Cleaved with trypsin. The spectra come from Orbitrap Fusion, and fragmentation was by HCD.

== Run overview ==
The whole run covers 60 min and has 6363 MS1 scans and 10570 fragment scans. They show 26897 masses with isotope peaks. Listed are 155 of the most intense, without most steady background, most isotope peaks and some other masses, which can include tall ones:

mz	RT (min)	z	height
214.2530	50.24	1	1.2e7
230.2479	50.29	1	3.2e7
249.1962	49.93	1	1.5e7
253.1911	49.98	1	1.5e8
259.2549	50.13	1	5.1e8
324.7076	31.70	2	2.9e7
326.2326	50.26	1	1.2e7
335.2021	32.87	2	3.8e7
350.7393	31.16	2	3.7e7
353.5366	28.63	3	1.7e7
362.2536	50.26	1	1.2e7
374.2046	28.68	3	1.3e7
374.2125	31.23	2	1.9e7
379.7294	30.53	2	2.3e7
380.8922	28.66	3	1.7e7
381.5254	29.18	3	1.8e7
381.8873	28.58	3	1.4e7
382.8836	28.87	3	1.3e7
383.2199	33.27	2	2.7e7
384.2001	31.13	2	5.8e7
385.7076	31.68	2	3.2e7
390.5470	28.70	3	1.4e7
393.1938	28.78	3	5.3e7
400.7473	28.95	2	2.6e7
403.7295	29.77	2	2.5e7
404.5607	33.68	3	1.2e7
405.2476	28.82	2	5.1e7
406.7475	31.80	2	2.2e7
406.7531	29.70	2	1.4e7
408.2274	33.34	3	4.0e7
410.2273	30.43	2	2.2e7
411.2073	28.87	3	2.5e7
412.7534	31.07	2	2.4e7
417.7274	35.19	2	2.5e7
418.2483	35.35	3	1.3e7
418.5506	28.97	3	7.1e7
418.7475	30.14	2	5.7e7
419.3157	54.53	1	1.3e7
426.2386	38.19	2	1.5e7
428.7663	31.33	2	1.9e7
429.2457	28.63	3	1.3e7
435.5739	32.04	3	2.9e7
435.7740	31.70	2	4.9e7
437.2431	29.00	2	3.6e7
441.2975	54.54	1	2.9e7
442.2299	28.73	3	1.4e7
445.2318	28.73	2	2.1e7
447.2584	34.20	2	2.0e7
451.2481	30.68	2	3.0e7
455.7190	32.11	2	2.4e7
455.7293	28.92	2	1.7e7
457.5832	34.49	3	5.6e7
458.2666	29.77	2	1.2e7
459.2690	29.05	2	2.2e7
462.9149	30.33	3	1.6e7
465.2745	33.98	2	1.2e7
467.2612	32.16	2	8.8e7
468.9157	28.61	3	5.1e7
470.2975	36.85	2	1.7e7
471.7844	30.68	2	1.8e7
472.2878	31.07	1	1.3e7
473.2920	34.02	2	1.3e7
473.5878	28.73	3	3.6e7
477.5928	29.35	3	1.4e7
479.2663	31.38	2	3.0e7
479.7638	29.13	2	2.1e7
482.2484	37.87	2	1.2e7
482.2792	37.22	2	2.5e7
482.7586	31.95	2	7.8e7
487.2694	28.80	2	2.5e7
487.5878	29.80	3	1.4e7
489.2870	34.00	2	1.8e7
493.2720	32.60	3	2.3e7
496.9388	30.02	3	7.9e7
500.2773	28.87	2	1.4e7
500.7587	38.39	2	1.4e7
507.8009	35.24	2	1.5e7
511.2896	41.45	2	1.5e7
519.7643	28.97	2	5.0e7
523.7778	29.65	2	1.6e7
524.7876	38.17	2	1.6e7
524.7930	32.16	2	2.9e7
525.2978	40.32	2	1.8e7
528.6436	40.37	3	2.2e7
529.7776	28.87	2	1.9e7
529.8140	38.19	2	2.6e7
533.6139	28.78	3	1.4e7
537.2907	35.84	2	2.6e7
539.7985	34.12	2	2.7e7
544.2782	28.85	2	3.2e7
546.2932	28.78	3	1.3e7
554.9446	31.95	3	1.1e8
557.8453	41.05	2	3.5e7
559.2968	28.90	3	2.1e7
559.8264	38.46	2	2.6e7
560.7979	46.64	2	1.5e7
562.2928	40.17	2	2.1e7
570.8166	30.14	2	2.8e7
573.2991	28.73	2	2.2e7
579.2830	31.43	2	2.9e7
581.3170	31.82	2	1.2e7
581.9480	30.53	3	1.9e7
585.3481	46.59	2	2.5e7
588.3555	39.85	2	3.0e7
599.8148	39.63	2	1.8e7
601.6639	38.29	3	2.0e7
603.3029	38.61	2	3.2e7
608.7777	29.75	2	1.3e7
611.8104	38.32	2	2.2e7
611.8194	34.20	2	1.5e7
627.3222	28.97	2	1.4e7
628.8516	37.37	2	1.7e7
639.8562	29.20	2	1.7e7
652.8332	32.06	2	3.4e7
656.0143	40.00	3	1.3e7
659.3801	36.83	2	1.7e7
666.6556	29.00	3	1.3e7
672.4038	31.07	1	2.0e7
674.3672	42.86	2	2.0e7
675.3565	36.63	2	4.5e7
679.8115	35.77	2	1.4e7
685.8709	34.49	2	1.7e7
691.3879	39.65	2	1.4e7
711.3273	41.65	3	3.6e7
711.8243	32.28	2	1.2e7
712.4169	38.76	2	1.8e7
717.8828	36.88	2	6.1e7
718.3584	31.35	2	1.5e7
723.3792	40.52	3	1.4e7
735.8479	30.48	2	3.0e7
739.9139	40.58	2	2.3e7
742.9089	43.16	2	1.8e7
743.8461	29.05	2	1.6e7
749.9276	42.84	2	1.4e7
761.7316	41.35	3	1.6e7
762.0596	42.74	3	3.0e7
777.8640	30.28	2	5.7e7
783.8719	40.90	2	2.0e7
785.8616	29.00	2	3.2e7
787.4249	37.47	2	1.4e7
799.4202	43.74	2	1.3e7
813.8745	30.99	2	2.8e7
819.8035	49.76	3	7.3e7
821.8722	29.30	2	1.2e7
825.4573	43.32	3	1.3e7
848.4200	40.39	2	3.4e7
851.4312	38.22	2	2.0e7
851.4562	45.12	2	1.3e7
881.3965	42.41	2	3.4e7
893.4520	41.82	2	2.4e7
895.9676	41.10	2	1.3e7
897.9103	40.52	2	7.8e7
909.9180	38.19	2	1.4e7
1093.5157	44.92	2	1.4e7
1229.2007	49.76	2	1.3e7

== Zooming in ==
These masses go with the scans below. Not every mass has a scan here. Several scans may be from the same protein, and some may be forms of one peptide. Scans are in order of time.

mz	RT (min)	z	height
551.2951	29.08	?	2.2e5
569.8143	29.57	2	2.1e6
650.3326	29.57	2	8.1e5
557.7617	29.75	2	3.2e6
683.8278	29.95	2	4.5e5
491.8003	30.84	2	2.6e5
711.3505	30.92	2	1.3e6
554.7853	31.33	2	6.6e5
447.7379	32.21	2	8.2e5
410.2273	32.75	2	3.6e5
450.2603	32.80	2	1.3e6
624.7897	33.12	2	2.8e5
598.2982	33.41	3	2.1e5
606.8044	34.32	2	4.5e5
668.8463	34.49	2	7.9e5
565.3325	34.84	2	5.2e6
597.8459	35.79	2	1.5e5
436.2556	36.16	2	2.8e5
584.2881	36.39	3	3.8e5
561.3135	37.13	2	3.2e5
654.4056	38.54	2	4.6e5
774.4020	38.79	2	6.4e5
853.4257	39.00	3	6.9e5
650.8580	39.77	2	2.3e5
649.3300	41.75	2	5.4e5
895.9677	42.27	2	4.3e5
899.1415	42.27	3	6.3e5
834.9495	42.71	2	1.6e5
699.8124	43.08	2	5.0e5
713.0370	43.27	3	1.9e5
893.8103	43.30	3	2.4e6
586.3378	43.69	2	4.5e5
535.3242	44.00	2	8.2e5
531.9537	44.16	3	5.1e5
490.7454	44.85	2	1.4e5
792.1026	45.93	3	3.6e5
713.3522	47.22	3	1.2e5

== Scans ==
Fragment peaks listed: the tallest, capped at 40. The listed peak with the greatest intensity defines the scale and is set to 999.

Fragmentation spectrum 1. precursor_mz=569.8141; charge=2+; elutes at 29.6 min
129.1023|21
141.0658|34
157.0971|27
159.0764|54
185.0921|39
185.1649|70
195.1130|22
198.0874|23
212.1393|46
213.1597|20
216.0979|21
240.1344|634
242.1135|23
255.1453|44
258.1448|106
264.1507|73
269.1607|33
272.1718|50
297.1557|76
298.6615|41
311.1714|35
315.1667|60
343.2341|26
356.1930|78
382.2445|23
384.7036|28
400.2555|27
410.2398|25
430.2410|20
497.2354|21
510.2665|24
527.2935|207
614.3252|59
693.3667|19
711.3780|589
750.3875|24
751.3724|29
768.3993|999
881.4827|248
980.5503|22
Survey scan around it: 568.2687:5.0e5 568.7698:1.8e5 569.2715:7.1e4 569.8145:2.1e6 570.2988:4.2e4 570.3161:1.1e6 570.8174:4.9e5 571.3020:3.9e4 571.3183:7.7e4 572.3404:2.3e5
Likeliest peptide: GTVIGPSPSAPR (prob. 99%)
Assignments: 141.0658 (b2-H2O+) | 157.0971 (int(PS-CO)) | 159.0764 (b2+) | 185.0921 (int(PS)) | 185.1649 (int(VI-CO)) | 213.1597 (int(VI)) | 240.1344 (b3-H2O+) | 242.1135 (int(GPS)) | 255.1453 (y2-NH3+) | 258.1448 (b3+) | 272.1718 (y2+) | 298.6615 (y6-H2O++) | 356.1930 (y7++) | 384.7036 (y8++) | 410.2398 (b5-H2O+) | 430.2410 (y4+) | 510.2665 (y5-NH3+) | 527.2935 (y5+) | 614.3252 (y6+) | 693.3667 (y7-H2O+) | 711.3780 (y7+) | 750.3875 (y8-H2O+) | 751.3724 (y8-NH3+) | 768.3993 (y8+) | 881.4827 (y9+) | 980.5503 (y10+)

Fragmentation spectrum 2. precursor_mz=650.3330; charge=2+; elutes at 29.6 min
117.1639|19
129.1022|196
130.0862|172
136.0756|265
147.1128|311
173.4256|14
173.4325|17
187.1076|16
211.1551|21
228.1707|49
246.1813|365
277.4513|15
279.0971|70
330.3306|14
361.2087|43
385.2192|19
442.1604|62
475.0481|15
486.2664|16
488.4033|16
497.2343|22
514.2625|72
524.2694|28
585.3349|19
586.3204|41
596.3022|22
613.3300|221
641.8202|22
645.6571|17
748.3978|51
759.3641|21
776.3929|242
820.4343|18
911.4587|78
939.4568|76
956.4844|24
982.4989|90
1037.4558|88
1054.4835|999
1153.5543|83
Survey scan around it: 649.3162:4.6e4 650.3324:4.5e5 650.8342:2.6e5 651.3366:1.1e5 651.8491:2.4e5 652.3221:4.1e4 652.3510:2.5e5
Likeliest peptide: RVEEVYYDVK (prob. 99%)
Assignments: 129.1022 (y1-H2O+) | 130.0862 (y1-NH3+) | 136.0756 (imm(Y)) | 147.1128 (y1+) | 228.1707 (y2-H2O+) | 246.1813 (y2+) | 279.0971 (int(YD)) | 361.2087 (y3+) | 385.2192 (b3+) | 442.1604 (int(YYD)) | 486.2664 (a4+) | 497.2343 (b4-NH3+) | 514.2625 (b4+) | 524.2694 (y4+) | 585.3349 (a5+) | 596.3022 (b5-NH3+) | 613.3300 (b5+) | 641.8202 (precursor-NH3++) | 748.3978 (a6+) | 759.3641 (b6-NH3+) | 776.3929 (b6+) | 911.4587 (a7+) | 939.4568 (b7+) | 1037.4558 (b8-NH3+) | 1054.4835 (b8+) | 1153.5543 (b9+)

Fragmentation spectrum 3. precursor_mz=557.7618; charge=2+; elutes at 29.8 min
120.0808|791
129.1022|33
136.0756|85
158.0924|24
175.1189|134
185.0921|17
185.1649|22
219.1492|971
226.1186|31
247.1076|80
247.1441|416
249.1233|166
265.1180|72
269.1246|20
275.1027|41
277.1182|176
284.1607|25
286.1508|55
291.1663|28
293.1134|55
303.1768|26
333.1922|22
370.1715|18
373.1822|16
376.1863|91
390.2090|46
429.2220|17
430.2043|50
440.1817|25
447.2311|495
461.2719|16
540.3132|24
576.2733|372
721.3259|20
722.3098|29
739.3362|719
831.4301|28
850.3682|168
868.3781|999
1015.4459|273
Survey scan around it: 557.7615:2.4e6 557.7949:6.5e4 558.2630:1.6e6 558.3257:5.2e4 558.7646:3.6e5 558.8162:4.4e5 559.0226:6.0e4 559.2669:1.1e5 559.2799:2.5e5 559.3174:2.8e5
Likeliest peptide: VFEYEGSQR (prob. 99%)
Assignments: 120.0808 (imm(F)) | 136.0756 (imm(Y)) | 158.0924 (y1-NH3+) | 175.1189 (y1+) | 219.1492 (a2+) | 247.1441 (b2+) | 249.1233 (int(FE-CO)) | 265.1180 (int(EY-CO)) | 275.1027 (int(EY-H2O)) | 277.1182 (int(FE)) | 286.1508 (y2-NH3+) | 293.1134 (int(EY)) | 303.1768 (y2+) | 370.1715 (y6++) | 373.1822 (y3-NH3+) | 376.1863 (b3+) | 390.2090 (y3+) | 429.2220 (y4-H2O+) | 430.2043 (y4-NH3+) | 440.1817 (int(FEY)) | 447.2311 (y4+) | 576.2733 (y5+) | 721.3259 (y6-H2O+) | 722.3098 (y6-NH3+) | 739.3362 (y6+) | 850.3682 (y7-H2O+) | 868.3781 (y7+) | 1015.4459 (y8+)

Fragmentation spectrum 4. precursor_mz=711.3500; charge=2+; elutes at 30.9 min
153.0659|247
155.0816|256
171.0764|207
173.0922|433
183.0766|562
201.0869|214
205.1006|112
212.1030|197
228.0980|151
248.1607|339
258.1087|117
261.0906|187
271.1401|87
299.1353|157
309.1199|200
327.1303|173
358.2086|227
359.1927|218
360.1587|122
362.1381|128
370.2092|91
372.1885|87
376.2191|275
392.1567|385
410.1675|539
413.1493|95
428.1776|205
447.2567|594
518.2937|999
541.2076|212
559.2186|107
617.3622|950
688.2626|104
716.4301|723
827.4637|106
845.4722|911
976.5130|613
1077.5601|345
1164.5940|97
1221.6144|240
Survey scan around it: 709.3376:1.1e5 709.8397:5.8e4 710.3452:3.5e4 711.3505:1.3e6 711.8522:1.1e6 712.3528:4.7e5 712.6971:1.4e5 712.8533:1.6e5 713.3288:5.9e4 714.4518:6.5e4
Likeliest peptide: EAGTTMDVVAAQTK (prob. 99%)
Assignments: 173.0922 (a2+) | 183.0766 (b2-H2O+) | 201.0869 (b2+) | 248.1607 (y2+) | 258.1087 (b3+) | 271.1401 (int(AAQ)) | 358.2086 (y3-H2O+) | 359.1927 (y3-NH3+) | 370.2092 (int(VAAQ)) | 372.1885 (int(AAQT)) | 376.2191 (y3+) | 447.2567 (y4+) | 518.2937 (y5+) | 617.3622 (y6+) | 688.2626 (b7-H2O+) | 716.4301 (y7+) | 1164.5940 (y11+) | 1221.6144 (y12+)

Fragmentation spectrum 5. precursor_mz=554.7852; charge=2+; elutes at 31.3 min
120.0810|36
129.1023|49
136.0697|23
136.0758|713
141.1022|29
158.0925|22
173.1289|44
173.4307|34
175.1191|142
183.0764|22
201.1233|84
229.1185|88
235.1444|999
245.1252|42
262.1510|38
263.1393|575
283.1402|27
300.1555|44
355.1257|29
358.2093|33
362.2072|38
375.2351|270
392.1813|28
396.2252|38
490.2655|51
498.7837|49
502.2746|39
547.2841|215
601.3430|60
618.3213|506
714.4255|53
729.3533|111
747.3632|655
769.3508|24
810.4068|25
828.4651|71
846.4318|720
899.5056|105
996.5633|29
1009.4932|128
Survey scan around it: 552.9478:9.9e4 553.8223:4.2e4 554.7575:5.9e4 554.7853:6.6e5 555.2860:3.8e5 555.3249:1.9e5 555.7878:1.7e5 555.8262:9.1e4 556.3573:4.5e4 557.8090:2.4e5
Likeliest peptide: VYVEAGSLDR (prob. 99%)
Assignments: 136.0758 (imm(Y)) | 158.0925 (y1-NH3+) | 173.1289 (int(SL-CO)) | 175.1191 (y1+) | 201.1233 (int(SL)) | 229.1185 (int(VE)) | 235.1444 (a2+) | 263.1393 (b2+) | 300.1555 (int(VEA)) | 362.2072 (b3+) | 392.1813 (int(YVE)) | 490.2655 (y4+) | 547.2841 (y5+) | 618.3213 (y6+) | 729.3533 (y7-H2O+) | 747.3632 (y7+) | 846.4318 (y8+) | 1009.4932 (y9+)
Further peaks fit a co-eluting peptide: LPANLVQAQR (2+), giving 396.2252 (b4+) | 502.2746 (y4+) | 601.3430 (y5+) | 714.4255 (y6+) | 828.4651 (y7+) | 899.5056 (y8+) | 996.5633 (y9+)

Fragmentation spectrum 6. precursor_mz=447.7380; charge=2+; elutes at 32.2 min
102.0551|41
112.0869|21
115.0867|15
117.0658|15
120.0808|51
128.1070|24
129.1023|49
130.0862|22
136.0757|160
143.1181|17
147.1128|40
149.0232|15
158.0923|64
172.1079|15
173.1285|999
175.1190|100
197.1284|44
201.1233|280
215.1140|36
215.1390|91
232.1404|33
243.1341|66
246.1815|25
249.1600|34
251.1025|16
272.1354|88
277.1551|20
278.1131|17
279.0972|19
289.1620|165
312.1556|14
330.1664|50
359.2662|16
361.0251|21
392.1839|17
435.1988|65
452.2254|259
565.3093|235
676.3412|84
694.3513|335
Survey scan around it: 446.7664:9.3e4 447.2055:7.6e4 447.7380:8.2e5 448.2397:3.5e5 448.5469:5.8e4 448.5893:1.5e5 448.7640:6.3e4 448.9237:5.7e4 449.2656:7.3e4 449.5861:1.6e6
Likeliest peptide: SLELYGGR (prob. 95%)
Assignments: 102.0551 (imm(E)) | 112.0869 (imm(R-NH3)) | 136.0757 (imm(Y)) | 158.0923 (y1-NH3+) | 173.1285 (a2+) | 175.1190 (y1+) | 201.1233 (b2+) | 215.1140 (y2-NH3+) | 215.1390 (int(LE-CO)) | 232.1404 (y2+) | 243.1341 (int(LE)) | 249.1600 (int(LY-CO)) | 272.1354 (y3-NH3+) | 277.1551 (int(LY)) | 278.1131 (int(YGG)) | 289.1620 (y3+) | 312.1556 (b3-H2O+) | 330.1664 (b3+) | 435.1988 (y4-NH3+) | 452.2254 (y4+) | 565.3093 (y5+) | 676.3412 (y6-H2O+) | 694.3513 (y6+)

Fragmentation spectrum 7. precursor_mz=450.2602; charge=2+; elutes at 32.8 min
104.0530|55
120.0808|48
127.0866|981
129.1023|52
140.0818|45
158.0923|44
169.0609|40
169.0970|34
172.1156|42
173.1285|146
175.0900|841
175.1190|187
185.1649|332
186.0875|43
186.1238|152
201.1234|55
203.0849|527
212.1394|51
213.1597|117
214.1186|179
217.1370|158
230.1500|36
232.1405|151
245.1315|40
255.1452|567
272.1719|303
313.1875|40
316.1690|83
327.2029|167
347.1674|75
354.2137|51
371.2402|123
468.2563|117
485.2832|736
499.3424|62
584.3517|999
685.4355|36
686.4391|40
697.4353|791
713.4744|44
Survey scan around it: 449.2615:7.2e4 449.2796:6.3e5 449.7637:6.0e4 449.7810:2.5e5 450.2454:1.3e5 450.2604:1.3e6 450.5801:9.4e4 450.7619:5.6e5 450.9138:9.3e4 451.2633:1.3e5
Likeliest peptide: AMIVNVPR (prob. 99%)
Assignments: 104.0530 (imm(M)) | 158.0923 (y1-NH3+) | 175.0900 (a2+) | 175.1190 (y1+) | 185.1649 (int(IV-CO)) | 186.1238 (int(VN-CO)) | 203.0849 (b2+) | 213.1597 (int(IV)) | 214.1186 (int(VN)) | 217.1370 (int(MI-CO)) | 245.1315 (int(MI)) | 255.1452 (y2-NH3+) | 272.1719 (y2+) | 313.1875 (int(VNV)) | 316.1690 (b3+) | 327.2029 (int(IVN)) | 354.2137 (y3-NH3+) | 371.2402 (y3+) | 468.2563 (y4-NH3+) | 485.2832 (y4+) | 584.3517 (y5+) | 697.4353 (y6+)

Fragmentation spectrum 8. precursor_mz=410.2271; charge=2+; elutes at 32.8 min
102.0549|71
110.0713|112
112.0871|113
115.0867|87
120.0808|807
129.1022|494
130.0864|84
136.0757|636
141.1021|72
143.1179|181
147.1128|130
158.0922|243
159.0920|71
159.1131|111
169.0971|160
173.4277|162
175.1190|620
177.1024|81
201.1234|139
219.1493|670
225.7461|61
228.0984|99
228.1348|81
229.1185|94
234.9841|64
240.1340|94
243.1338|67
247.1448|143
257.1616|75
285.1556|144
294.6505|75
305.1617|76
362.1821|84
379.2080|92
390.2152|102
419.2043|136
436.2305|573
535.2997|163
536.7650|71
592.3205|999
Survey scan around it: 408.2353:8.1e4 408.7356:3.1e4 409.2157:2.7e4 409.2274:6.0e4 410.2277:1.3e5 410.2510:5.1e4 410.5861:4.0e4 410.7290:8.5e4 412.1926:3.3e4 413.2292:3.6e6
Likeliest peptide: GGLGVGGFR (prob. 99%)
Assignments: 112.0871 (imm(R-NH3)) | 120.0808 (imm(F)) | 158.0922 (y1-NH3+) | 175.1190 (y1+) | 228.1348 (b3+) | 257.1616 (a4+) | 285.1556 (b4+) | 305.1617 (y2-NH3+) | 362.1821 (y3-NH3+) | 379.2080 (y3+) | 419.2043 (y4-NH3+) | 436.2305 (y4+) | 535.2997 (y5+) | 592.3205 (y6+)

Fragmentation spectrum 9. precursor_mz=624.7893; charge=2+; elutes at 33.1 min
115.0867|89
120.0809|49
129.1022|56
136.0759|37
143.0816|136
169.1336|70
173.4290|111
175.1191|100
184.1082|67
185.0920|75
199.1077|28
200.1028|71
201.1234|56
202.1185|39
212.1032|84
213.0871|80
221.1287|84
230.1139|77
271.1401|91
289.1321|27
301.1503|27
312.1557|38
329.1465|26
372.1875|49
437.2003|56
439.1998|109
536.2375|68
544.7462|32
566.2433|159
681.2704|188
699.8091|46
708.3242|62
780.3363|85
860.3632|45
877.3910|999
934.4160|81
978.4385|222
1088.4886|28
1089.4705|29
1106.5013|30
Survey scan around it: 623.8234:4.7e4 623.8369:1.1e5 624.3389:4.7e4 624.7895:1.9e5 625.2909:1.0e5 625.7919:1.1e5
Likeliest peptide: AAQTPVDEMMR (prob. 99%)
Assignments: 115.0867 (a2+) | 143.0816 (b2+) | 175.1191 (y1+) | 199.1077 (int(TP)) | 200.1028 (int(AQ)) | 202.1185 (int(QT-CO)) | 212.1032 (int(QT-H2O)) | 230.1139 (int(QT)) | 271.1401 (b3+) | 289.1321 (y2-NH3+) | 301.1503 (int(AQT)) | 312.1557 (int(PVD)) | 372.1875 (b4+) | 437.2003 (y3+) | 439.1998 (y7++) | 544.7462 (y9-H2O++) | 566.2433 (y4+) | 681.2704 (y5+) | 780.3363 (y6+) | 860.3632 (y7-NH3+) | 877.3910 (y7+) | 978.4385 (y8+) | 1088.4886 (y9-H2O+) | 1089.4705 (y9-NH3+) | 1106.5013 (y9+)

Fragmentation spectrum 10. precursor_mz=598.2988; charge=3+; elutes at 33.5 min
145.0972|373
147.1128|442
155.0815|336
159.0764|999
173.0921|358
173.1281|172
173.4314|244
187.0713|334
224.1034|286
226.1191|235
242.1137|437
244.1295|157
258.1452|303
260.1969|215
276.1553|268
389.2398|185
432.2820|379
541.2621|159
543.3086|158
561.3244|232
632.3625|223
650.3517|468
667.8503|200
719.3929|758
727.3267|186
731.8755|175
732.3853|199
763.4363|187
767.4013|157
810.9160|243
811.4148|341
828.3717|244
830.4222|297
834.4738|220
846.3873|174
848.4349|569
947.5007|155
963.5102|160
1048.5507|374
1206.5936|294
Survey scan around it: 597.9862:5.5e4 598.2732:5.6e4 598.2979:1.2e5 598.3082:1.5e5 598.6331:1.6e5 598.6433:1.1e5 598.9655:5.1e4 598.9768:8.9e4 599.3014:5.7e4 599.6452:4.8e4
Likeliest peptide: DATDDKVTVESAEATLK (prob. 99%)
Assignments: 147.1128 (y1+) | 159.0764 (a2+) | 187.0713 (b2+) | 244.1295 (int(DK)) | 260.1969 (y2+) | 432.2820 (y4+) | 543.3086 (y5-H2O+) | 561.3244 (y5+) | 632.3625 (y6+) | 719.3929 (y7+) | 727.3267 (b7-H2O+) | 828.3717 (b8-H2O+) | 830.4222 (y8-H2O+) | 846.3873 (b8+) | 848.4349 (y8+) | 947.5007 (y9+) | 1048.5507 (y10+)
Further peaks fit a co-eluting peptide: ATSAGAKDQEAINFLEK (3+), giving 173.0921 (b2+) | 276.1553 (y2+) | 389.2398 (y3+) | 650.3517 (y5+) | 763.4363 (y6+) | 834.4738 (y7+) | 963.5102 (y8+) | 1206.5936 (y10+)

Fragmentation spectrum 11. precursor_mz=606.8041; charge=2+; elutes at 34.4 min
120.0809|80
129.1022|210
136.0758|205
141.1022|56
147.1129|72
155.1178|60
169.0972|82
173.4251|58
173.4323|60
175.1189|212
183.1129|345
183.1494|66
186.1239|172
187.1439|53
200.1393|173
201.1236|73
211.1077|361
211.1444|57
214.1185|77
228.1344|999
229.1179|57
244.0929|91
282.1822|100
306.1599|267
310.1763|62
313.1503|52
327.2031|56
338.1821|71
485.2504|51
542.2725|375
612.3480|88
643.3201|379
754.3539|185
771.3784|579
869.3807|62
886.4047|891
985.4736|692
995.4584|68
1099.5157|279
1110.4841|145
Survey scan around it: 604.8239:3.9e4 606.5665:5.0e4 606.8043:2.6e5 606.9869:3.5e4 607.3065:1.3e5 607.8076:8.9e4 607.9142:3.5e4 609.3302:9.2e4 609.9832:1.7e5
Likeliest peptide: LNVDQTGFYR (prob. 99%)
Assignments: 120.0809 (imm(F)) | 136.0758 (imm(Y)) | 175.1189 (y1+) | 186.1239 (int(NV-CO)) | 200.1393 (a2+) | 211.1077 (b2-NH3+) | 214.1185 (int(NV)) | 228.1344 (b2+) | 244.0929 (int(DQ)) | 310.1763 (b3-NH3+) | 327.2031 (b3+) | 338.1821 (y2+) | 485.2504 (y3+) | 542.2725 (y4+) | 643.3201 (y5+) | 754.3539 (y6-NH3+) | 771.3784 (y6+) | 869.3807 (y7-NH3+) | 886.4047 (y7+) | 985.4736 (y8+) | 1099.5157 (y9+)

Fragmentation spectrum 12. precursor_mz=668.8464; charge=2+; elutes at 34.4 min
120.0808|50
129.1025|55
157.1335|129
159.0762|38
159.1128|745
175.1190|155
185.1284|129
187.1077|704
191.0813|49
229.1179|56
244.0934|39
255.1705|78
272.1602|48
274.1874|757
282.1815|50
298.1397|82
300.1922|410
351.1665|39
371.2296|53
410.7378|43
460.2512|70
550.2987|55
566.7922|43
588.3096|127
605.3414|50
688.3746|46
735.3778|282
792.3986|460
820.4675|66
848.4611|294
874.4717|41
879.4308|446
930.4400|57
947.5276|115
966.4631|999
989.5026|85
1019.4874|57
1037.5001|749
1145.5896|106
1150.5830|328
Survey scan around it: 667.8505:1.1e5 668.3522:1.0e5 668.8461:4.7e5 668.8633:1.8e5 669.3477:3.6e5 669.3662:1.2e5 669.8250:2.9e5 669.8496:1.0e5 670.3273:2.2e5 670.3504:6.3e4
Likeliest peptide: SVLASSGFQADVR (prob. 99%)
Assignments: 120.0808 (imm(F)) | 157.1335 (int(LA-CO)) | 159.0762 (int(AS)) | 159.1128 (a2+) | 175.1190 (y1+) | 185.1284 (int(LA)) | 187.1077 (b2+) | 272.1602 (int(LAS)) | 274.1874 (y2+) | 282.1815 (b3-H2O+) | 300.1922 (b3+) | 371.2296 (b4+) | 460.2512 (y4+) | 566.7922 (y11-H2O++) | 588.3096 (y5+) | 735.3778 (y6+) | 792.3986 (y7+) | 879.4308 (y8+) | 966.4631 (y9+) | 1019.4874 (y10-H2O+) | 1037.5001 (y10+) | 1150.5830 (y11+)

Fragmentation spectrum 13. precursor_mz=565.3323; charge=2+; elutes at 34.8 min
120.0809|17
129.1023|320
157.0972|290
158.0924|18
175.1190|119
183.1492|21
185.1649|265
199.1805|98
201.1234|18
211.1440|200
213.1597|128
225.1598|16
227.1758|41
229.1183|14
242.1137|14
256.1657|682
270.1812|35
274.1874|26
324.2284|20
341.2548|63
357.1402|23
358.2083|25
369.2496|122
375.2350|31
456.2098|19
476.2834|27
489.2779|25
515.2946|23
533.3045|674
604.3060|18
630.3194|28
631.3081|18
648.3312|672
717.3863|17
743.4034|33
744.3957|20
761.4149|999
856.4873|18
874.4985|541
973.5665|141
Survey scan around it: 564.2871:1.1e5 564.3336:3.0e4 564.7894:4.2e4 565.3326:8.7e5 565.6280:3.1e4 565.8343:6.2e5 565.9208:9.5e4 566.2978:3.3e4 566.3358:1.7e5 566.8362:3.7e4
Likeliest peptide: GVVIIDGTTVR (prob. 99%)
Assignments: 129.1023 (a2+) | 157.0972 (b2+) | 158.0924 (y1-NH3+) | 175.1190 (y1+) | 185.1649 (int(VI-CO)) | 199.1805 (int(II-CO)) | 201.1234 (int(TV)) | 213.1597 (int(VI)) | 227.1758 (int(II)) | 229.1183 (int(ID)) | 256.1657 (b3+) | 274.1874 (y2+) | 341.2548 (a4+) | 358.2083 (y3-NH3+) | 369.2496 (b4+) | 375.2350 (y3+) | 476.2834 (y4+) | 515.2946 (y5-H2O+) | 533.3045 (y5+) | 630.3194 (y6-H2O+) | 631.3081 (y6-NH3+) | 648.3312 (y6+) | 743.4034 (y7-H2O+) | 744.3957 (y7-NH3+) | 761.4149 (y7+) | 874.4985 (y8+) | 973.5665 (y9+)

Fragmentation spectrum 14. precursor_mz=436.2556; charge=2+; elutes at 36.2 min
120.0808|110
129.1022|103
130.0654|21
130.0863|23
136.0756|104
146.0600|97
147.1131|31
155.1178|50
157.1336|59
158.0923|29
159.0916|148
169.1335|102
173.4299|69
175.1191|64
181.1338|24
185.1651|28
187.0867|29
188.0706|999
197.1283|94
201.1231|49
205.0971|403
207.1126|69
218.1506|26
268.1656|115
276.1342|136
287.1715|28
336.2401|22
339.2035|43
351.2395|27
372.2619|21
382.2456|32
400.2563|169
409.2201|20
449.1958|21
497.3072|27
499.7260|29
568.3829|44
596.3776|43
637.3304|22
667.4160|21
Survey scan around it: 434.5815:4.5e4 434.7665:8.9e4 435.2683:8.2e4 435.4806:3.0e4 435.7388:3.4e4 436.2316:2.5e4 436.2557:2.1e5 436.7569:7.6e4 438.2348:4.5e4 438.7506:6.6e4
Likeliest peptide: KSIAPVAW (prob. 98%)
Assignments: 159.0916 (imm(W)) | 187.0867 (y1-H2O+) | 205.0971 (y1+) | 268.1656 (int(APV)) | 276.1342 (y2+) | 339.2035 (int(APVA)) | 372.2619 (a4+) | 382.2456 (b4-H2O+) | 400.2563 (b4+) | 497.3072 (b5+) | 568.3829 (a6+) | 596.3776 (b6+) | 667.4160 (b7+)

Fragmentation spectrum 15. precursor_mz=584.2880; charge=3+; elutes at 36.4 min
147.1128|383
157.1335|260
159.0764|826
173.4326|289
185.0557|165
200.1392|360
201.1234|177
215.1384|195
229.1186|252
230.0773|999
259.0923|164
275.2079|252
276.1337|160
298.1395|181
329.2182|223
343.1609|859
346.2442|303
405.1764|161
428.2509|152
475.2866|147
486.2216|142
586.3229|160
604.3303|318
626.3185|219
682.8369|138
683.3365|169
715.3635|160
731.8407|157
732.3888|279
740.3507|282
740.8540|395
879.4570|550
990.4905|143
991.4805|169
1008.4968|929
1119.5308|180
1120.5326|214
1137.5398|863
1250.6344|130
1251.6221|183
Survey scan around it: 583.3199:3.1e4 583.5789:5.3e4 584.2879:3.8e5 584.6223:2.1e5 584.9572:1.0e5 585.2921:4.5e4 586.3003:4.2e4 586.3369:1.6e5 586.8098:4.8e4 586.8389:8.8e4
Likeliest peptide: SAIDNLEEFQEEAKK (prob. 99%)
Assignments: 147.1128 (y1+) | 159.0764 (b2+) | 200.1392 (int(AK)) | 201.1234 (int(ID-CO)) | 229.1186 (int(ID)) | 230.0773 (int(DN)) | 259.0923 (int(EE)) | 275.2079 (y2+) | 276.1337 (int(FQ)) | 329.2182 (y3-NH3+) | 343.1609 (int(IDN)) | 346.2442 (y3+) | 405.1764 (int(EFQ)) | 475.2866 (y4+) | 486.2216 (int(NLEE)) | 586.3229 (y5-H2O+) | 604.3303 (y5+) | 682.8369 (y11++) | 683.3365 (y11++ M+1) | 715.3635 (y6-NH3+) | 731.8407 (y12-NH3++) | 732.3888 (y6+) | 740.3507 (y12++) | 740.8540 (y12++ M+1) | 879.4570 (y7+) | 990.4905 (y8-H2O+) | 991.4805 (y8-NH3+) | 1008.4968 (y8+) | 1119.5308 (y9-H2O+) | 1120.5326 (y9-H2O+ M+1) | 1137.5398 (y9+) | 1250.6344 (y10+)

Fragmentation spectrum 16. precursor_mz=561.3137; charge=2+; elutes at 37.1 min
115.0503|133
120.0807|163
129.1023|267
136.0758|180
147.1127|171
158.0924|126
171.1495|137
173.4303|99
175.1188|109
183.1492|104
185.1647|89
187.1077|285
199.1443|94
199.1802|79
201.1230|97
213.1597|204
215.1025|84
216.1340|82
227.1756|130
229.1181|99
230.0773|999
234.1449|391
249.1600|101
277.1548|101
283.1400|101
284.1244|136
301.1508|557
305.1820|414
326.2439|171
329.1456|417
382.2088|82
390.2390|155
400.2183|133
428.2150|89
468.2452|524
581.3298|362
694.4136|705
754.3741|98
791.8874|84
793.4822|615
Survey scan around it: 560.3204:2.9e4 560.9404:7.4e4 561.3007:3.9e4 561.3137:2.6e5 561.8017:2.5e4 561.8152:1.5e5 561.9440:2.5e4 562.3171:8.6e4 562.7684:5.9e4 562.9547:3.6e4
Likeliest peptide: GGDVVLLYASK (prob. 99%)
Assignments: 115.0503 (b2+) | 129.1023 (y1-H2O+) | 136.0758 (imm(Y)) | 147.1127 (y1+) | 171.1495 (int(VV-CO)) | 185.1647 (int(VL-CO)) | 187.1077 (int(DV-CO)) | 199.1443 (int(VV)) | 199.1802 (int(LL-CO)) | 213.1597 (int(VL)) | 215.1025 (int(DV)) | 216.1340 (y2-H2O+) | 227.1756 (int(LL)) | 230.0773 (b3+) | 234.1449 (y2+) | 249.1600 (int(LY-CO)) | 277.1548 (int(LY)) | 301.1508 (a4+) | 305.1820 (y3+) | 326.2439 (int(VLL)) | 329.1456 (b4+) | 390.2390 (int(LLY)) | 400.2183 (a5+) | 428.2150 (b5+) | 468.2452 (y4+) | 581.3298 (y5+) | 694.4136 (y6+) | 793.4822 (y7+)

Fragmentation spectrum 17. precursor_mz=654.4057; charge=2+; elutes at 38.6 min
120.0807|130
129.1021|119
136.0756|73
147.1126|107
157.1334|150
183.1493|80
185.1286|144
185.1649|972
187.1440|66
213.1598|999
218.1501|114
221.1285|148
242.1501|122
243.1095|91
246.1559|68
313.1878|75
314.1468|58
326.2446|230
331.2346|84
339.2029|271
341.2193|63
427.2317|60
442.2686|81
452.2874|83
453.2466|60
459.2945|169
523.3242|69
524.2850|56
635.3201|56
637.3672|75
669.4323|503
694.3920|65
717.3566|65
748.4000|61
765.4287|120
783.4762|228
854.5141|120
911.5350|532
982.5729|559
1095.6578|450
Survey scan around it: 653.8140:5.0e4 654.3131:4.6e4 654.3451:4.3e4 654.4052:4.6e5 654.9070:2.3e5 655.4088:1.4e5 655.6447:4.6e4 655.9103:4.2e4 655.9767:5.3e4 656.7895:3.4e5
Likeliest peptide: IVLAGANPIQIAK (prob. 99%)
Assignments: 129.1021 (y1-H2O+) | 147.1126 (y1+) | 157.1334 (int(LA-CO)) | 185.1286 (int(LA)) | 185.1649 (a2+) | 213.1598 (b2+) | 218.1501 (y2+) | 242.1501 (int(IQ)) | 243.1095 (int(GAN)) | 313.1878 (int(QIA)) | 314.1468 (int(AGAN)) | 326.2446 (b3+) | 331.2346 (y3+) | 339.2029 (int(PIQ)) | 341.2193 (int(VLAG)) | 442.2686 (y4-NH3+) | 452.2874 (int(PIQI)) | 453.2466 (int(NPIQ)) | 459.2945 (y4+) | 523.3242 (int(PIQIA)) | 669.4323 (y6+) | 783.4762 (y7+) | 854.5141 (y8+) | 911.5350 (y9+) | 982.5729 (y10+) | 1095.6578 (y11+)

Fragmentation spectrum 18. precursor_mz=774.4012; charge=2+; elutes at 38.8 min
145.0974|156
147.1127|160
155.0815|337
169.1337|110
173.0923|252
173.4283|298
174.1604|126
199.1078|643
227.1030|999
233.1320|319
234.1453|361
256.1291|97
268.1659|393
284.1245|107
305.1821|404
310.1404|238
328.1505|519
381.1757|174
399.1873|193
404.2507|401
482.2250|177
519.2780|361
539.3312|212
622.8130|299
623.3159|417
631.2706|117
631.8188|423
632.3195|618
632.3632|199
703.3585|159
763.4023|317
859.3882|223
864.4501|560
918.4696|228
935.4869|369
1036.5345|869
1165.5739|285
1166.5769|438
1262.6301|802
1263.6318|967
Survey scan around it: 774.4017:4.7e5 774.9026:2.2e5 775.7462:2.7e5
Likeliest peptide: ATLPETASMIDLASK (prob. 99%)
Assignments: 145.0974 (a2+) | 147.1127 (y1+) | 155.0815 (b2-H2O+) | 173.0923 (b2+) | 199.1078 (int(PE-CO)) | 227.1030 (int(PE)) | 234.1453 (y2+) | 268.1659 (b3-H2O+) | 305.1821 (y3+) | 310.1404 (int(PET-H2O)) | 328.1505 (int(PET)) | 399.1873 (int(PETA)) | 622.8130 (y12-H2O++) | 623.3159 (y12-H2O++ M+1) | 631.8188 (y12++) | 632.3195 (y12++ M+1) | 864.4501 (y8+) | 935.4869 (y9+) | 1036.5345 (y10+) | 1165.5739 (y11+) | 1262.6301 (y12+) | 1263.6318 (y12+ M+1)

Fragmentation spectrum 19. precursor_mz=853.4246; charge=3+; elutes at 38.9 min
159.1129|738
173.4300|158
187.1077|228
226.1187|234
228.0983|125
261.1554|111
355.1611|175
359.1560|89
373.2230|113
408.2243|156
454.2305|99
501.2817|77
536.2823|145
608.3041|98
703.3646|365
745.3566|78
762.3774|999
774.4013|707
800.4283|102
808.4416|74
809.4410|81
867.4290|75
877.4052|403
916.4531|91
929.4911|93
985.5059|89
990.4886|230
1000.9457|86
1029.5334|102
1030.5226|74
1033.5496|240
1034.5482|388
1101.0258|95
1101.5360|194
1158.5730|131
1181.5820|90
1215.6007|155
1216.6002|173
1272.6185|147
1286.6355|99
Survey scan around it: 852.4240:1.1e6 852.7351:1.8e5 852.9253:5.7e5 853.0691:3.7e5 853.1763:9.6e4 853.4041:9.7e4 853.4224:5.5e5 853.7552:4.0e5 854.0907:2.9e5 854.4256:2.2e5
Likeliest peptide: SVGDPFKQGIEQGPQIDPEQFNK (prob. 99%)
Assignments: 159.1129 (a2+) | 187.1077 (b2+) | 226.1187 (b3-H2O+) | 261.1554 (y2+) | 355.1611 (int(PEQ)) | 359.1560 (b4+) | 373.2230 (int(PFK)) | 408.2243 (y3+) | 454.2305 (int(PQID)) | 501.2817 (int(PFKQ)) | 536.2823 (y4+) | 608.3041 (y10++) | 745.3566 (y6-NH3+) | 762.3774 (y6+) | 877.4052 (y7+) | 916.4531 (b9+) | 990.4886 (y8+) | 1029.5334 (b10+) | 1158.5730 (b11+) | 1215.6007 (y10+) | 1216.6002 (y10+ M+1) | 1272.6185 (y11+) | 1286.6355 (b12+)

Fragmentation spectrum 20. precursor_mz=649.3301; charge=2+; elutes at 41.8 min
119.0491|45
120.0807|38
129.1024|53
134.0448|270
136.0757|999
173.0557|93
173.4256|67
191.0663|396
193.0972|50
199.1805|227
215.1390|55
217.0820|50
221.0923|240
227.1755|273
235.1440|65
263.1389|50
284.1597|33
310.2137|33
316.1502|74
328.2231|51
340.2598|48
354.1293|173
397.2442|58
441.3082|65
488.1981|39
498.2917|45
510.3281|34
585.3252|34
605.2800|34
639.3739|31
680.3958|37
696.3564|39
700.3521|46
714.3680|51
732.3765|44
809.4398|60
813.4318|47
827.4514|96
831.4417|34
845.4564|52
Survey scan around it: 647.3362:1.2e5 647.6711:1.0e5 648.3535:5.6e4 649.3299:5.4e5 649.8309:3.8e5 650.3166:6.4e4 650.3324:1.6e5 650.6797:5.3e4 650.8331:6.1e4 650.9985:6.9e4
Likeliest peptide: ILLTSTSEVYGD (prob. 99%)
Assignments: 134.0448 (y1+) | 136.0757 (imm(Y)) | 173.0557 (y2-H2O+) | 191.0663 (y2+) | 193.0972 (int(YG-CO)) | 199.1805 (a2+) | 215.1390 (int(LT)) | 217.0820 (int(SE)) | 221.0923 (int(YG)) | 227.1755 (b2+) | 235.1440 (int(VY-CO)) | 263.1389 (int(VY)) | 310.2137 (int(LLT-H2O)) | 316.1502 (int(SEV)) | 328.2231 (int(LLT)) | 340.2598 (b3+) | 354.1293 (y3+) | 441.3082 (b4+) | 510.3281 (b5-H2O+) | 827.4514 (b8-H2O+) | 845.4564 (b8+)

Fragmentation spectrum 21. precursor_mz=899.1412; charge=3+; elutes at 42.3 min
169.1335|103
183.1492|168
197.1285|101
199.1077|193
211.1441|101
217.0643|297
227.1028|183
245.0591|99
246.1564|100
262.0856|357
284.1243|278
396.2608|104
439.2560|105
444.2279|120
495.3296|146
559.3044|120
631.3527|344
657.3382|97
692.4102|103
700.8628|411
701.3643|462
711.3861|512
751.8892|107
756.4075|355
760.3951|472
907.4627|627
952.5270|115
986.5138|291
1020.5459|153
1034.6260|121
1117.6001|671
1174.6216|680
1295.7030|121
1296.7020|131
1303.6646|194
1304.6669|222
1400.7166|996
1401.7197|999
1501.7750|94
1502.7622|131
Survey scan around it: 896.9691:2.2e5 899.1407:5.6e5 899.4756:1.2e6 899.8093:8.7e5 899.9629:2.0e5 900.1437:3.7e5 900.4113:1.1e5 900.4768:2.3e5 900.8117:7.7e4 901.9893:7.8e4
Likeliest peptide: M(ox)NPIGKVPVLETPEGPIFESNAIAR (prob. 99%)
Assignments: 169.1335 (int(VP-CO)) | 183.1492 (int(PI-CO)) | 197.1285 (int(VP)) | 199.1077 (int(TP)) | 211.1441 (int(PI)) | 227.1028 (int(PE)) | 245.0591 (b2-NH3+) | 246.1564 (y2+) | 262.0856 (b2+) | 284.1243 (int(PEG)) | 396.2608 (int(PIGK)) | 439.2560 (int(PVLE)) | 495.3296 (int(PIGKV)) | 559.3044 (y10++) | 631.3527 (y6+) | 657.3382 (b6+) | 692.4102 (b7-CH4SO+) | 700.8628 (y13++) | 701.3643 (y13++ M+1) | 756.4075 (b7+) | 760.3951 (y7+) | 907.4627 (y8+) | 952.5270 (b9+) | 1020.5459 (y9+) | 1117.6001 (y10+) | 1174.6216 (y11+) | 1295.7030 (b12+) | 1296.7020 (b12+ M+1) | 1303.6646 (y12+) | 1304.6669 (y12+ M+1) | 1400.7166 (y13+) | 1401.7197 (y13+ M+1) | 1501.7750 (y14+)

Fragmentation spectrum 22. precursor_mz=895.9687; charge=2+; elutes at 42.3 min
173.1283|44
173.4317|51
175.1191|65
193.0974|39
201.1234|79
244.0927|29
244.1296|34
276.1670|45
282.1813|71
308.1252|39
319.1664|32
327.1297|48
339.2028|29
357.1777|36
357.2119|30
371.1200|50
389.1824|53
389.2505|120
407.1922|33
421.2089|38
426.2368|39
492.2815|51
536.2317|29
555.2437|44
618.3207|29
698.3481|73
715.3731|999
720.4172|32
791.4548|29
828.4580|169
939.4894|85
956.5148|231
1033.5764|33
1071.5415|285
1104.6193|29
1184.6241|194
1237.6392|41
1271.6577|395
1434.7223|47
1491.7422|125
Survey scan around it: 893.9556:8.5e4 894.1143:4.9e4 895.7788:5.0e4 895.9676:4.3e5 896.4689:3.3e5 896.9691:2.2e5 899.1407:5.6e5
Likeliest peptide: LSVGYSLDQIPNDITR (prob. 99%)
Assignments: 173.1283 (a2+) | 175.1191 (y1+) | 201.1234 (b2+) | 244.0927 (int(DQ)) | 244.1296 (int(SVG)) | 276.1670 (y2+) | 282.1813 (b3-H2O+) | 308.1252 (int(GYS)) | 327.1297 (int(PND)) | 339.2028 (b4-H2O+) | 357.1777 (int(LDQ)) | 357.2119 (b4+) | 389.2505 (y3+) | 407.1922 (int(SVGY)) | 421.2089 (int(GYSL)) | 618.3207 (y5+) | 698.3481 (y6-NH3+) | 715.3731 (y6+) | 828.4580 (y7+) | 939.4894 (y8-NH3+) | 956.5148 (y8+) | 1071.5415 (y9+) | 1184.6241 (y10+) | 1271.6577 (y11+) | 1434.7223 (y12+) | 1491.7422 (y13+)

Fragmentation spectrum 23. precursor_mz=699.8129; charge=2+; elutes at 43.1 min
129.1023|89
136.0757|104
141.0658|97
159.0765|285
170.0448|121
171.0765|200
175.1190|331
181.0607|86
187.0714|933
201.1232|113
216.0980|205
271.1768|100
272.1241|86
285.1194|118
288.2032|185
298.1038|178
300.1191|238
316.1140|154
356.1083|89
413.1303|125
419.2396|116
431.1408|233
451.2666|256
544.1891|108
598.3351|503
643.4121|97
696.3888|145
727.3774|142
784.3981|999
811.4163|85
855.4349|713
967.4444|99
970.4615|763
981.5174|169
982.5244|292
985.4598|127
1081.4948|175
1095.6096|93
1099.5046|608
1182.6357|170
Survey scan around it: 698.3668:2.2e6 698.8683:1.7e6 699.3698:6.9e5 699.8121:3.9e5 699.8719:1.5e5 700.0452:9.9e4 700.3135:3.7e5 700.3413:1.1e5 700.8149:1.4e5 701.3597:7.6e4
Likeliest peptide: (ac)-AGEEDAGEFYLR (prob. 99%)
Assignments: 136.0757 (imm(Y)) | 159.0765 (int(GE-CO)) | 171.0765 (b2+) | 175.1190 (y1+) | 187.0714 (int(GE)) | 271.1768 (y2-NH3+) | 272.1241 (a3+) | 288.2032 (y2+) | 298.1038 (int(GEE-H2O)) | 300.1191 (b3+) | 316.1140 (int(GEE)) | 431.1408 (int(GEED)) | 451.2666 (y3+) | 544.1891 (b5+) | 598.3351 (y4+) | 727.3774 (y5+) | 784.3981 (y6+) | 855.4349 (y7+) | 970.4615 (y8+) | 1081.4948 (y9-H2O+) | 1099.5046 (y9+)

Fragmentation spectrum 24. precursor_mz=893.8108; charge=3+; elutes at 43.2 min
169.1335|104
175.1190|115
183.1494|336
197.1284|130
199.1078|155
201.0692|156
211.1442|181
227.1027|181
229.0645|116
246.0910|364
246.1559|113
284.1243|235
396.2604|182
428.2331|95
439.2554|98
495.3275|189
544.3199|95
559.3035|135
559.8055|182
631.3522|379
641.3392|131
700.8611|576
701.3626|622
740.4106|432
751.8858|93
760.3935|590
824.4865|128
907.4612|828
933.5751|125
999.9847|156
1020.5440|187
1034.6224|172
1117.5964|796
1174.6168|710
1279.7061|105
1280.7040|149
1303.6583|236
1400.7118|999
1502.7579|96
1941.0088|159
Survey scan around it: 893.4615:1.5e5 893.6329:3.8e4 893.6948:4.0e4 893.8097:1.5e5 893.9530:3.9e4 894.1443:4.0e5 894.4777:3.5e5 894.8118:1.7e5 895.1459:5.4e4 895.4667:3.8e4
Relative to scan 21, the neutral mass is about 15.99 Da lighter. The peaks in common include scan 21's y8+, y9+, y10+, y10++, y11+, y12+, y13+ and y13++. Moved by the same mass: that scan's b2+ to 246.0910, b6+ to 641.3392, b7+ to 740.4106, b12+ to 1279.7061.
Likeliest peptide: MNPIGKVPVLETPEGPIFESNAIAR (prob. 99%)
Assignments: 169.1335 (int(VP-CO)) | 175.1190 (y1+) | 183.1494 (int(PI-CO)) | 197.1284 (int(VP)) | 199.1078 (int(TP)) | 211.1442 (int(PI)) | 227.1027 (int(PE)) | 229.0645 (b2-NH3+) | 246.0910 (b2+) | 246.1559 (y2+) | 284.1243 (int(PEG)) | 396.2604 (int(PIGK)) | 439.2554 (int(PVLE)) | 495.3275 (int(PIGKV)) | 544.3199 (y5+) | 559.3035 (y10++) | 559.8055 (y10++ M+1) | 631.3522 (y6+) | 641.3392 (b6+) | 700.8611 (y13++) | 701.3626 (y13++ M+1) | 740.4106 (b7+) | 760.3935 (y7+) | 907.4612 (y8+) | 1020.5440 (y9+) | 1117.5964 (y10+) | 1174.6168 (y11+) | 1279.7061 (b12+) | 1280.7040 (b12+ M+1) | 1303.6583 (y12+) | 1400.7118 (y13+)

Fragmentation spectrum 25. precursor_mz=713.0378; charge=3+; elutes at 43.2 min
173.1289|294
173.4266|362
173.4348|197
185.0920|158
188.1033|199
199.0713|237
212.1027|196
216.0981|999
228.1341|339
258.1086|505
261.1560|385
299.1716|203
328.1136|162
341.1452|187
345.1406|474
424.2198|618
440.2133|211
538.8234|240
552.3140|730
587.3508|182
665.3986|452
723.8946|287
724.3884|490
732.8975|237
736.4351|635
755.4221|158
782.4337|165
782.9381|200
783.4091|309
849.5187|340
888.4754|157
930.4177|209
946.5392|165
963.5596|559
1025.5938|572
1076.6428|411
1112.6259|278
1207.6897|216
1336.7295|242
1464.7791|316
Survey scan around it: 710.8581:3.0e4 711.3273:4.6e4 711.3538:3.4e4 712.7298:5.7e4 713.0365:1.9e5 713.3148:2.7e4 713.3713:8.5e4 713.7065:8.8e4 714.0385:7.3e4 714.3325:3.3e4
Likeliest peptide: TNEQTVQEMLNLAIKYNK (prob. 99%)
Assignments: 188.1033 (a2+) | 199.0713 (b2-NH3+) | 216.0981 (b2+) | 228.1341 (int(VQ)) | 258.1086 (int(EQ)) | 261.1560 (y2+) | 299.1716 (int(NLA)) | 328.1136 (b3-NH3+) | 345.1406 (b3+) | 424.2198 (y3+) | 538.8234 (y9++) | 552.3140 (y4+) | 665.3986 (y5+) | 723.8946 (y12-H2O++) | 724.3884 (y12-NH3++) | 732.8975 (y12++) | 736.4351 (y6+) | 782.4337 (y13++) | 782.9381 (y13++ M+1) | 849.5187 (y7+) | 888.4754 (y15-NH3++) | 930.4177 (b8+) | 946.5392 (y8-NH3+) | 963.5596 (y8+) | 1076.6428 (y9+) | 1207.6897 (y10+) | 1336.7295 (y11+) | 1464.7791 (y12+)

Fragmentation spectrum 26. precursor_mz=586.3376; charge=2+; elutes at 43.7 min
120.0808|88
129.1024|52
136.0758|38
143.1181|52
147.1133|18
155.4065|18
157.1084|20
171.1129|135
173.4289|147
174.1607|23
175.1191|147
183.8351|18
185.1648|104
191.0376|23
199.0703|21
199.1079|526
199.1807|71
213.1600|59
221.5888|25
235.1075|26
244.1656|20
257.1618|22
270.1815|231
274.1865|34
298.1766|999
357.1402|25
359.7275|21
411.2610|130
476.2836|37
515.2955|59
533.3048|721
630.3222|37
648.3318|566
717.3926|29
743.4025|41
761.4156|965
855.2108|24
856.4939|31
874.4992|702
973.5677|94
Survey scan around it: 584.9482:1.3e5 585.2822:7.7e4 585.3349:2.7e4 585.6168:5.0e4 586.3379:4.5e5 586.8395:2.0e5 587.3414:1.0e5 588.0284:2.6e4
Relative to scan 13, this peptide measures about 42.01 Da heavier. The peaks in common include that scan's y1+, y2+, y4+, y5+, y6+, y7+, y8+ and y9+. Moved by the same mass: that scan's b2+ to 199.1079, b3+ to 298.1766, b4+ to 411.2610.
Likeliest peptide: (ac)-GVVIIDGTTVR (prob. 99%)
Assignments: 157.1084 (y1-H2O+) | 171.1129 (a2+) | 175.1191 (y1+) | 185.1648 (int(VI-CO)) | 199.1079 (b2+) | 213.1600 (int(VI)) | 257.1618 (y2-NH3+) | 270.1815 (a3+) | 274.1865 (y2+) | 298.1766 (b3+) | 411.2610 (b4+) | 476.2836 (y4+) | 515.2955 (y5-H2O+) | 533.3048 (y5+) | 630.3222 (y6-H2O+) | 648.3318 (y6+) | 743.4025 (y7-H2O+) | 761.4156 (y7+) | 856.4939 (y8-H2O+) | 874.4992 (y8+) | 973.5677 (y9+)

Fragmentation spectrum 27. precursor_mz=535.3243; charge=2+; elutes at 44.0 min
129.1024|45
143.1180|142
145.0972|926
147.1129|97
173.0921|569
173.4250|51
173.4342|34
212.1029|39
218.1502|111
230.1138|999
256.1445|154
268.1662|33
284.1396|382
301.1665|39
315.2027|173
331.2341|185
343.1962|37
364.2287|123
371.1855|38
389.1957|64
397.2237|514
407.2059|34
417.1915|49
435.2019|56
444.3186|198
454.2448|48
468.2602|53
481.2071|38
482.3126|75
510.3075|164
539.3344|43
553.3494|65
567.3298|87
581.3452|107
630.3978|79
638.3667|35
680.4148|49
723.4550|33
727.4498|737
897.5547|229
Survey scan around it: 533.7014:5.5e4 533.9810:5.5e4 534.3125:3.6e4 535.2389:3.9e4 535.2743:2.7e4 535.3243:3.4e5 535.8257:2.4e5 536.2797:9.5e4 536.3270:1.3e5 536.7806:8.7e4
Likeliest peptide: ATGLPWLLAK (prob. 99%)
Assignments: 129.1024 (y1-H2O+) | 145.0972 (a2+) | 147.1129 (y1+) | 173.0921 (b2+) | 212.1029 (b3-H2O+) | 218.1502 (y2+) | 230.1138 (b3+) | 256.1445 (int(PW-CO)) | 268.1662 (int(GLP)) | 284.1396 (int(PW)) | 315.2027 (a4+) | 331.2341 (y3+) | 343.1962 (b4+) | 364.2287 (y6++) | 397.2237 (int(LPW)) | 444.3186 (y4+) | 454.2448 (int(GLPW)) | 510.3075 (int(LPWL)) | 581.3452 (int(PWLLA)) | 630.3978 (y5+) | 727.4498 (y6+) | 897.5547 (y8+)

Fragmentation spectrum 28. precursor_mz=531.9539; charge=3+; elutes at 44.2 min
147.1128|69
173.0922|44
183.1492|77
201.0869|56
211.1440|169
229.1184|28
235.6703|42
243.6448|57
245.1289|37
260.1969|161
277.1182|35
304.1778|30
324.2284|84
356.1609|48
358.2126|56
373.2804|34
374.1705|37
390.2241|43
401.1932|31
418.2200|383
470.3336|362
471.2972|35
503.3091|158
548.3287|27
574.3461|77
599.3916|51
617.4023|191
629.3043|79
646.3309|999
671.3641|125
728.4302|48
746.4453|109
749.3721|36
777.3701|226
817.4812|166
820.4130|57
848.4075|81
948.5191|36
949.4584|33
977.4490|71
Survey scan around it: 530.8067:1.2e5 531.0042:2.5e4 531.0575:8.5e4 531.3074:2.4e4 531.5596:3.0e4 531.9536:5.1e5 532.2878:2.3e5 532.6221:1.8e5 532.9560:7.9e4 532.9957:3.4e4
Likeliest peptide: RFNIDMAEFPLLK (prob. 99%)
Assignments: 147.1128 (y1+) | 173.0922 (int(AE-CO)) | 183.1492 (int(PL-CO)) | 201.0869 (int(AE)) | 211.1440 (int(PL)) | 229.1184 (int(ID)) | 235.6703 (y4++) | 245.1289 (int(FP)) | 260.1969 (y2+) | 277.1182 (int(EF)) | 304.1778 (b2+) | 324.2284 (int(PLL)) | 356.1609 (int(EFP-H2O)) | 358.2126 (int(FPL)) | 373.2804 (y3+) | 374.1705 (int(EFP)) | 390.2241 (a3+) | 401.1932 (b3-NH3+) | 418.2200 (b3+) | 470.3336 (y4+) | 471.2972 (int(FPLL)) | 617.4023 (y5+) | 629.3043 (b5-NH3+) | 646.3309 (b5+) | 728.4302 (y6-H2O+) | 746.4453 (y6+) | 749.3721 (a6+) | 777.3701 (b6+) | 817.4812 (y7+) | 820.4130 (a7+) | 848.4075 (b7+) | 948.5191 (y8+) | 949.4584 (a8+) | 977.4490 (b8+)

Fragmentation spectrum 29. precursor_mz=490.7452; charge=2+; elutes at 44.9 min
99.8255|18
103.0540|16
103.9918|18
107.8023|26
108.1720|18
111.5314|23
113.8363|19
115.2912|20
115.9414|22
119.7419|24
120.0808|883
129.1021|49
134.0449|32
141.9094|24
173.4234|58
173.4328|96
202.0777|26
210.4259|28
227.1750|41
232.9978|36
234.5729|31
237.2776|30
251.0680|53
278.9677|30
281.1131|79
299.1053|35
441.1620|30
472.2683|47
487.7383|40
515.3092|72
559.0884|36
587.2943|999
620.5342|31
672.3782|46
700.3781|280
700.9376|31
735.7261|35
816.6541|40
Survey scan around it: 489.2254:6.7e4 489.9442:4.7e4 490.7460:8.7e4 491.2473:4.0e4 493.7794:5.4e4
Likeliest peptide: RAPFDLFD (prob. 95%)
Assignments: 120.0808 (imm(F)) | 134.0449 (y1+) | 281.1131 (y2+) | 472.2683 (b4+) | 587.2943 (b5+) | 672.3782 (a6+) | 700.3781 (b6+)

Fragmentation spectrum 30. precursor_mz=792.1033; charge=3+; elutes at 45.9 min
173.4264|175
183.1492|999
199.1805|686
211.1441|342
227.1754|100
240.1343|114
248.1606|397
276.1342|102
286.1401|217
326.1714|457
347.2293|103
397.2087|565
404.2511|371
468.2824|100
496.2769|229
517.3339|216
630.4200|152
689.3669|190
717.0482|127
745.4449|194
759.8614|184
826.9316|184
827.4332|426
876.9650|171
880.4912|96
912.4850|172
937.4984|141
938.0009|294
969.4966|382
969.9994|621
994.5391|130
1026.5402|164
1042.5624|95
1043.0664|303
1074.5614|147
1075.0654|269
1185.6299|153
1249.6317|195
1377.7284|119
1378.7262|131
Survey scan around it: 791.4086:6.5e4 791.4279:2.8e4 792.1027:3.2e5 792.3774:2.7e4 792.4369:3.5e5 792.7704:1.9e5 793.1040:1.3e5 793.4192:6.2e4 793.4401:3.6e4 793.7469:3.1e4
Likeliest peptide: QIPIDAVFQKDEMIDIIGVTK with an M+1 precursor (prob. 90%)
Assignments: 248.1606 (y2+) | 347.2293 (y3+) | 404.2511 (y4+) | 517.3339 (y5+) | 630.4200 (y6+) | 745.4449 (y7+) | 994.5391 (b9-H2O+)

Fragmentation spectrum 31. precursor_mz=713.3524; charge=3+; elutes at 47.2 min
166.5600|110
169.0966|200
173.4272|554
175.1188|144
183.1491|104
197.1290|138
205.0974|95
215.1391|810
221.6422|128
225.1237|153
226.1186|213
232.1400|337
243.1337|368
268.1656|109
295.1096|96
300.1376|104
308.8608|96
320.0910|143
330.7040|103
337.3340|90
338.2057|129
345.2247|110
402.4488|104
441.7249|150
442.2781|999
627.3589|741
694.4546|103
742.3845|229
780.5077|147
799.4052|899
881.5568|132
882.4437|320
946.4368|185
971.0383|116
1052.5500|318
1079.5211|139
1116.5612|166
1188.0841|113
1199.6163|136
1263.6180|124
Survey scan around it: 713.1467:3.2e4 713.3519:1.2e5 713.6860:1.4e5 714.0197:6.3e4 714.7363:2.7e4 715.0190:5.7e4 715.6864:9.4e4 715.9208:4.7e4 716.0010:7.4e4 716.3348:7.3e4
Likeliest peptide: ELIGPAMYFGLM(ox)GDGQPIGR (prob. 99%)
Assignments: 169.0966 (int(PA)) | 175.1188 (y1+) | 205.0974 (int(FG)) | 215.1391 (a2+) | 221.6422 (y4++) | 225.1237 (b2-H2O+) | 226.1186 (int(QP)) | 232.1400 (y2+) | 243.1337 (b2+) | 268.1656 (int(IGP)) | 295.1096 (int(MY)) | 300.1376 (int(PAM)) | 320.0910 (int(M(ox)GD)) | 338.2057 (b3-H2O+) | 345.2247 (y3+) | 442.2781 (y4+) | 627.3589 (y6+) | 742.3845 (y7+) | 799.4052 (y8+) | 882.4437 (y9-CH4SO+) | 946.4368 (y9+) | 1052.5500 (y11-CH4SO+) | 1079.5211 (b10+) | 1199.6163 (y12-CH4SO+) | 1263.6180 (y12+)

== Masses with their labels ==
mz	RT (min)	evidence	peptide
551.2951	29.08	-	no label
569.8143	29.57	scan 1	GTVIGPSPSAPR
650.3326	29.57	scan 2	RVEEVYYDVK
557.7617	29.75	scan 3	VFEYEGSQR
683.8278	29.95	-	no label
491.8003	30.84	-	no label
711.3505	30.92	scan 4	EAGTTMDVVAAQTK
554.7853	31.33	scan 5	VYVEAGSLDR
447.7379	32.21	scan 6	SLELYGGR
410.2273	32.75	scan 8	GGLGVGGFR
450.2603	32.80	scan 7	AMIVNVPR
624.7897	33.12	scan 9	AAQTPVDEMMR
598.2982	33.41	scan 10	DATDDKVTVESAEATLK
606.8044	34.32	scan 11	LNVDQTGFYR
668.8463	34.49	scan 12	SVLASSGFQADVR
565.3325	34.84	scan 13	GVVIIDGTTVR
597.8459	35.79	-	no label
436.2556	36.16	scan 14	KSIAPVAW
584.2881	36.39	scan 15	SAIDNLEEFQEEAKK
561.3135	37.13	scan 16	GGDVVLLYASK
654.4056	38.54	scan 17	IVLAGANPIQIAK
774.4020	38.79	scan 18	ATLPETASMIDLASK
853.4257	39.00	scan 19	SVGDPFKQGIEQGPQIDPEQFNK
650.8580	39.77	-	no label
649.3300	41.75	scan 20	ILLTSTSEVYGD
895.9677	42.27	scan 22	LSVGYSLDQIPNDITR
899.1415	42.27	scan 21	M(ox)NPIGKVPVLETPEGPIFESNAIAR
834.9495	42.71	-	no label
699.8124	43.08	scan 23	(ac)-AGEEDAGEFYLR
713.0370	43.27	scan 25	TNEQTVQEMLNLAIKYNK
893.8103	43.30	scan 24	MNPIGKVPVLETPEGPIFESNAIAR
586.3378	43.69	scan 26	(ac)-GVVIIDGTTVR
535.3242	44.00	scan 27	ATGLPWLLAK
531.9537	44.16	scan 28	RFNIDMAEFPLLK
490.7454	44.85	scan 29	RAPFDLFD
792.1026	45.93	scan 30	QIPIDAVFQKDEMIDIIGVTK with an M+1 precursor
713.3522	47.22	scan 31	ELIGPAMYFGLM(ox)GDGQPIGR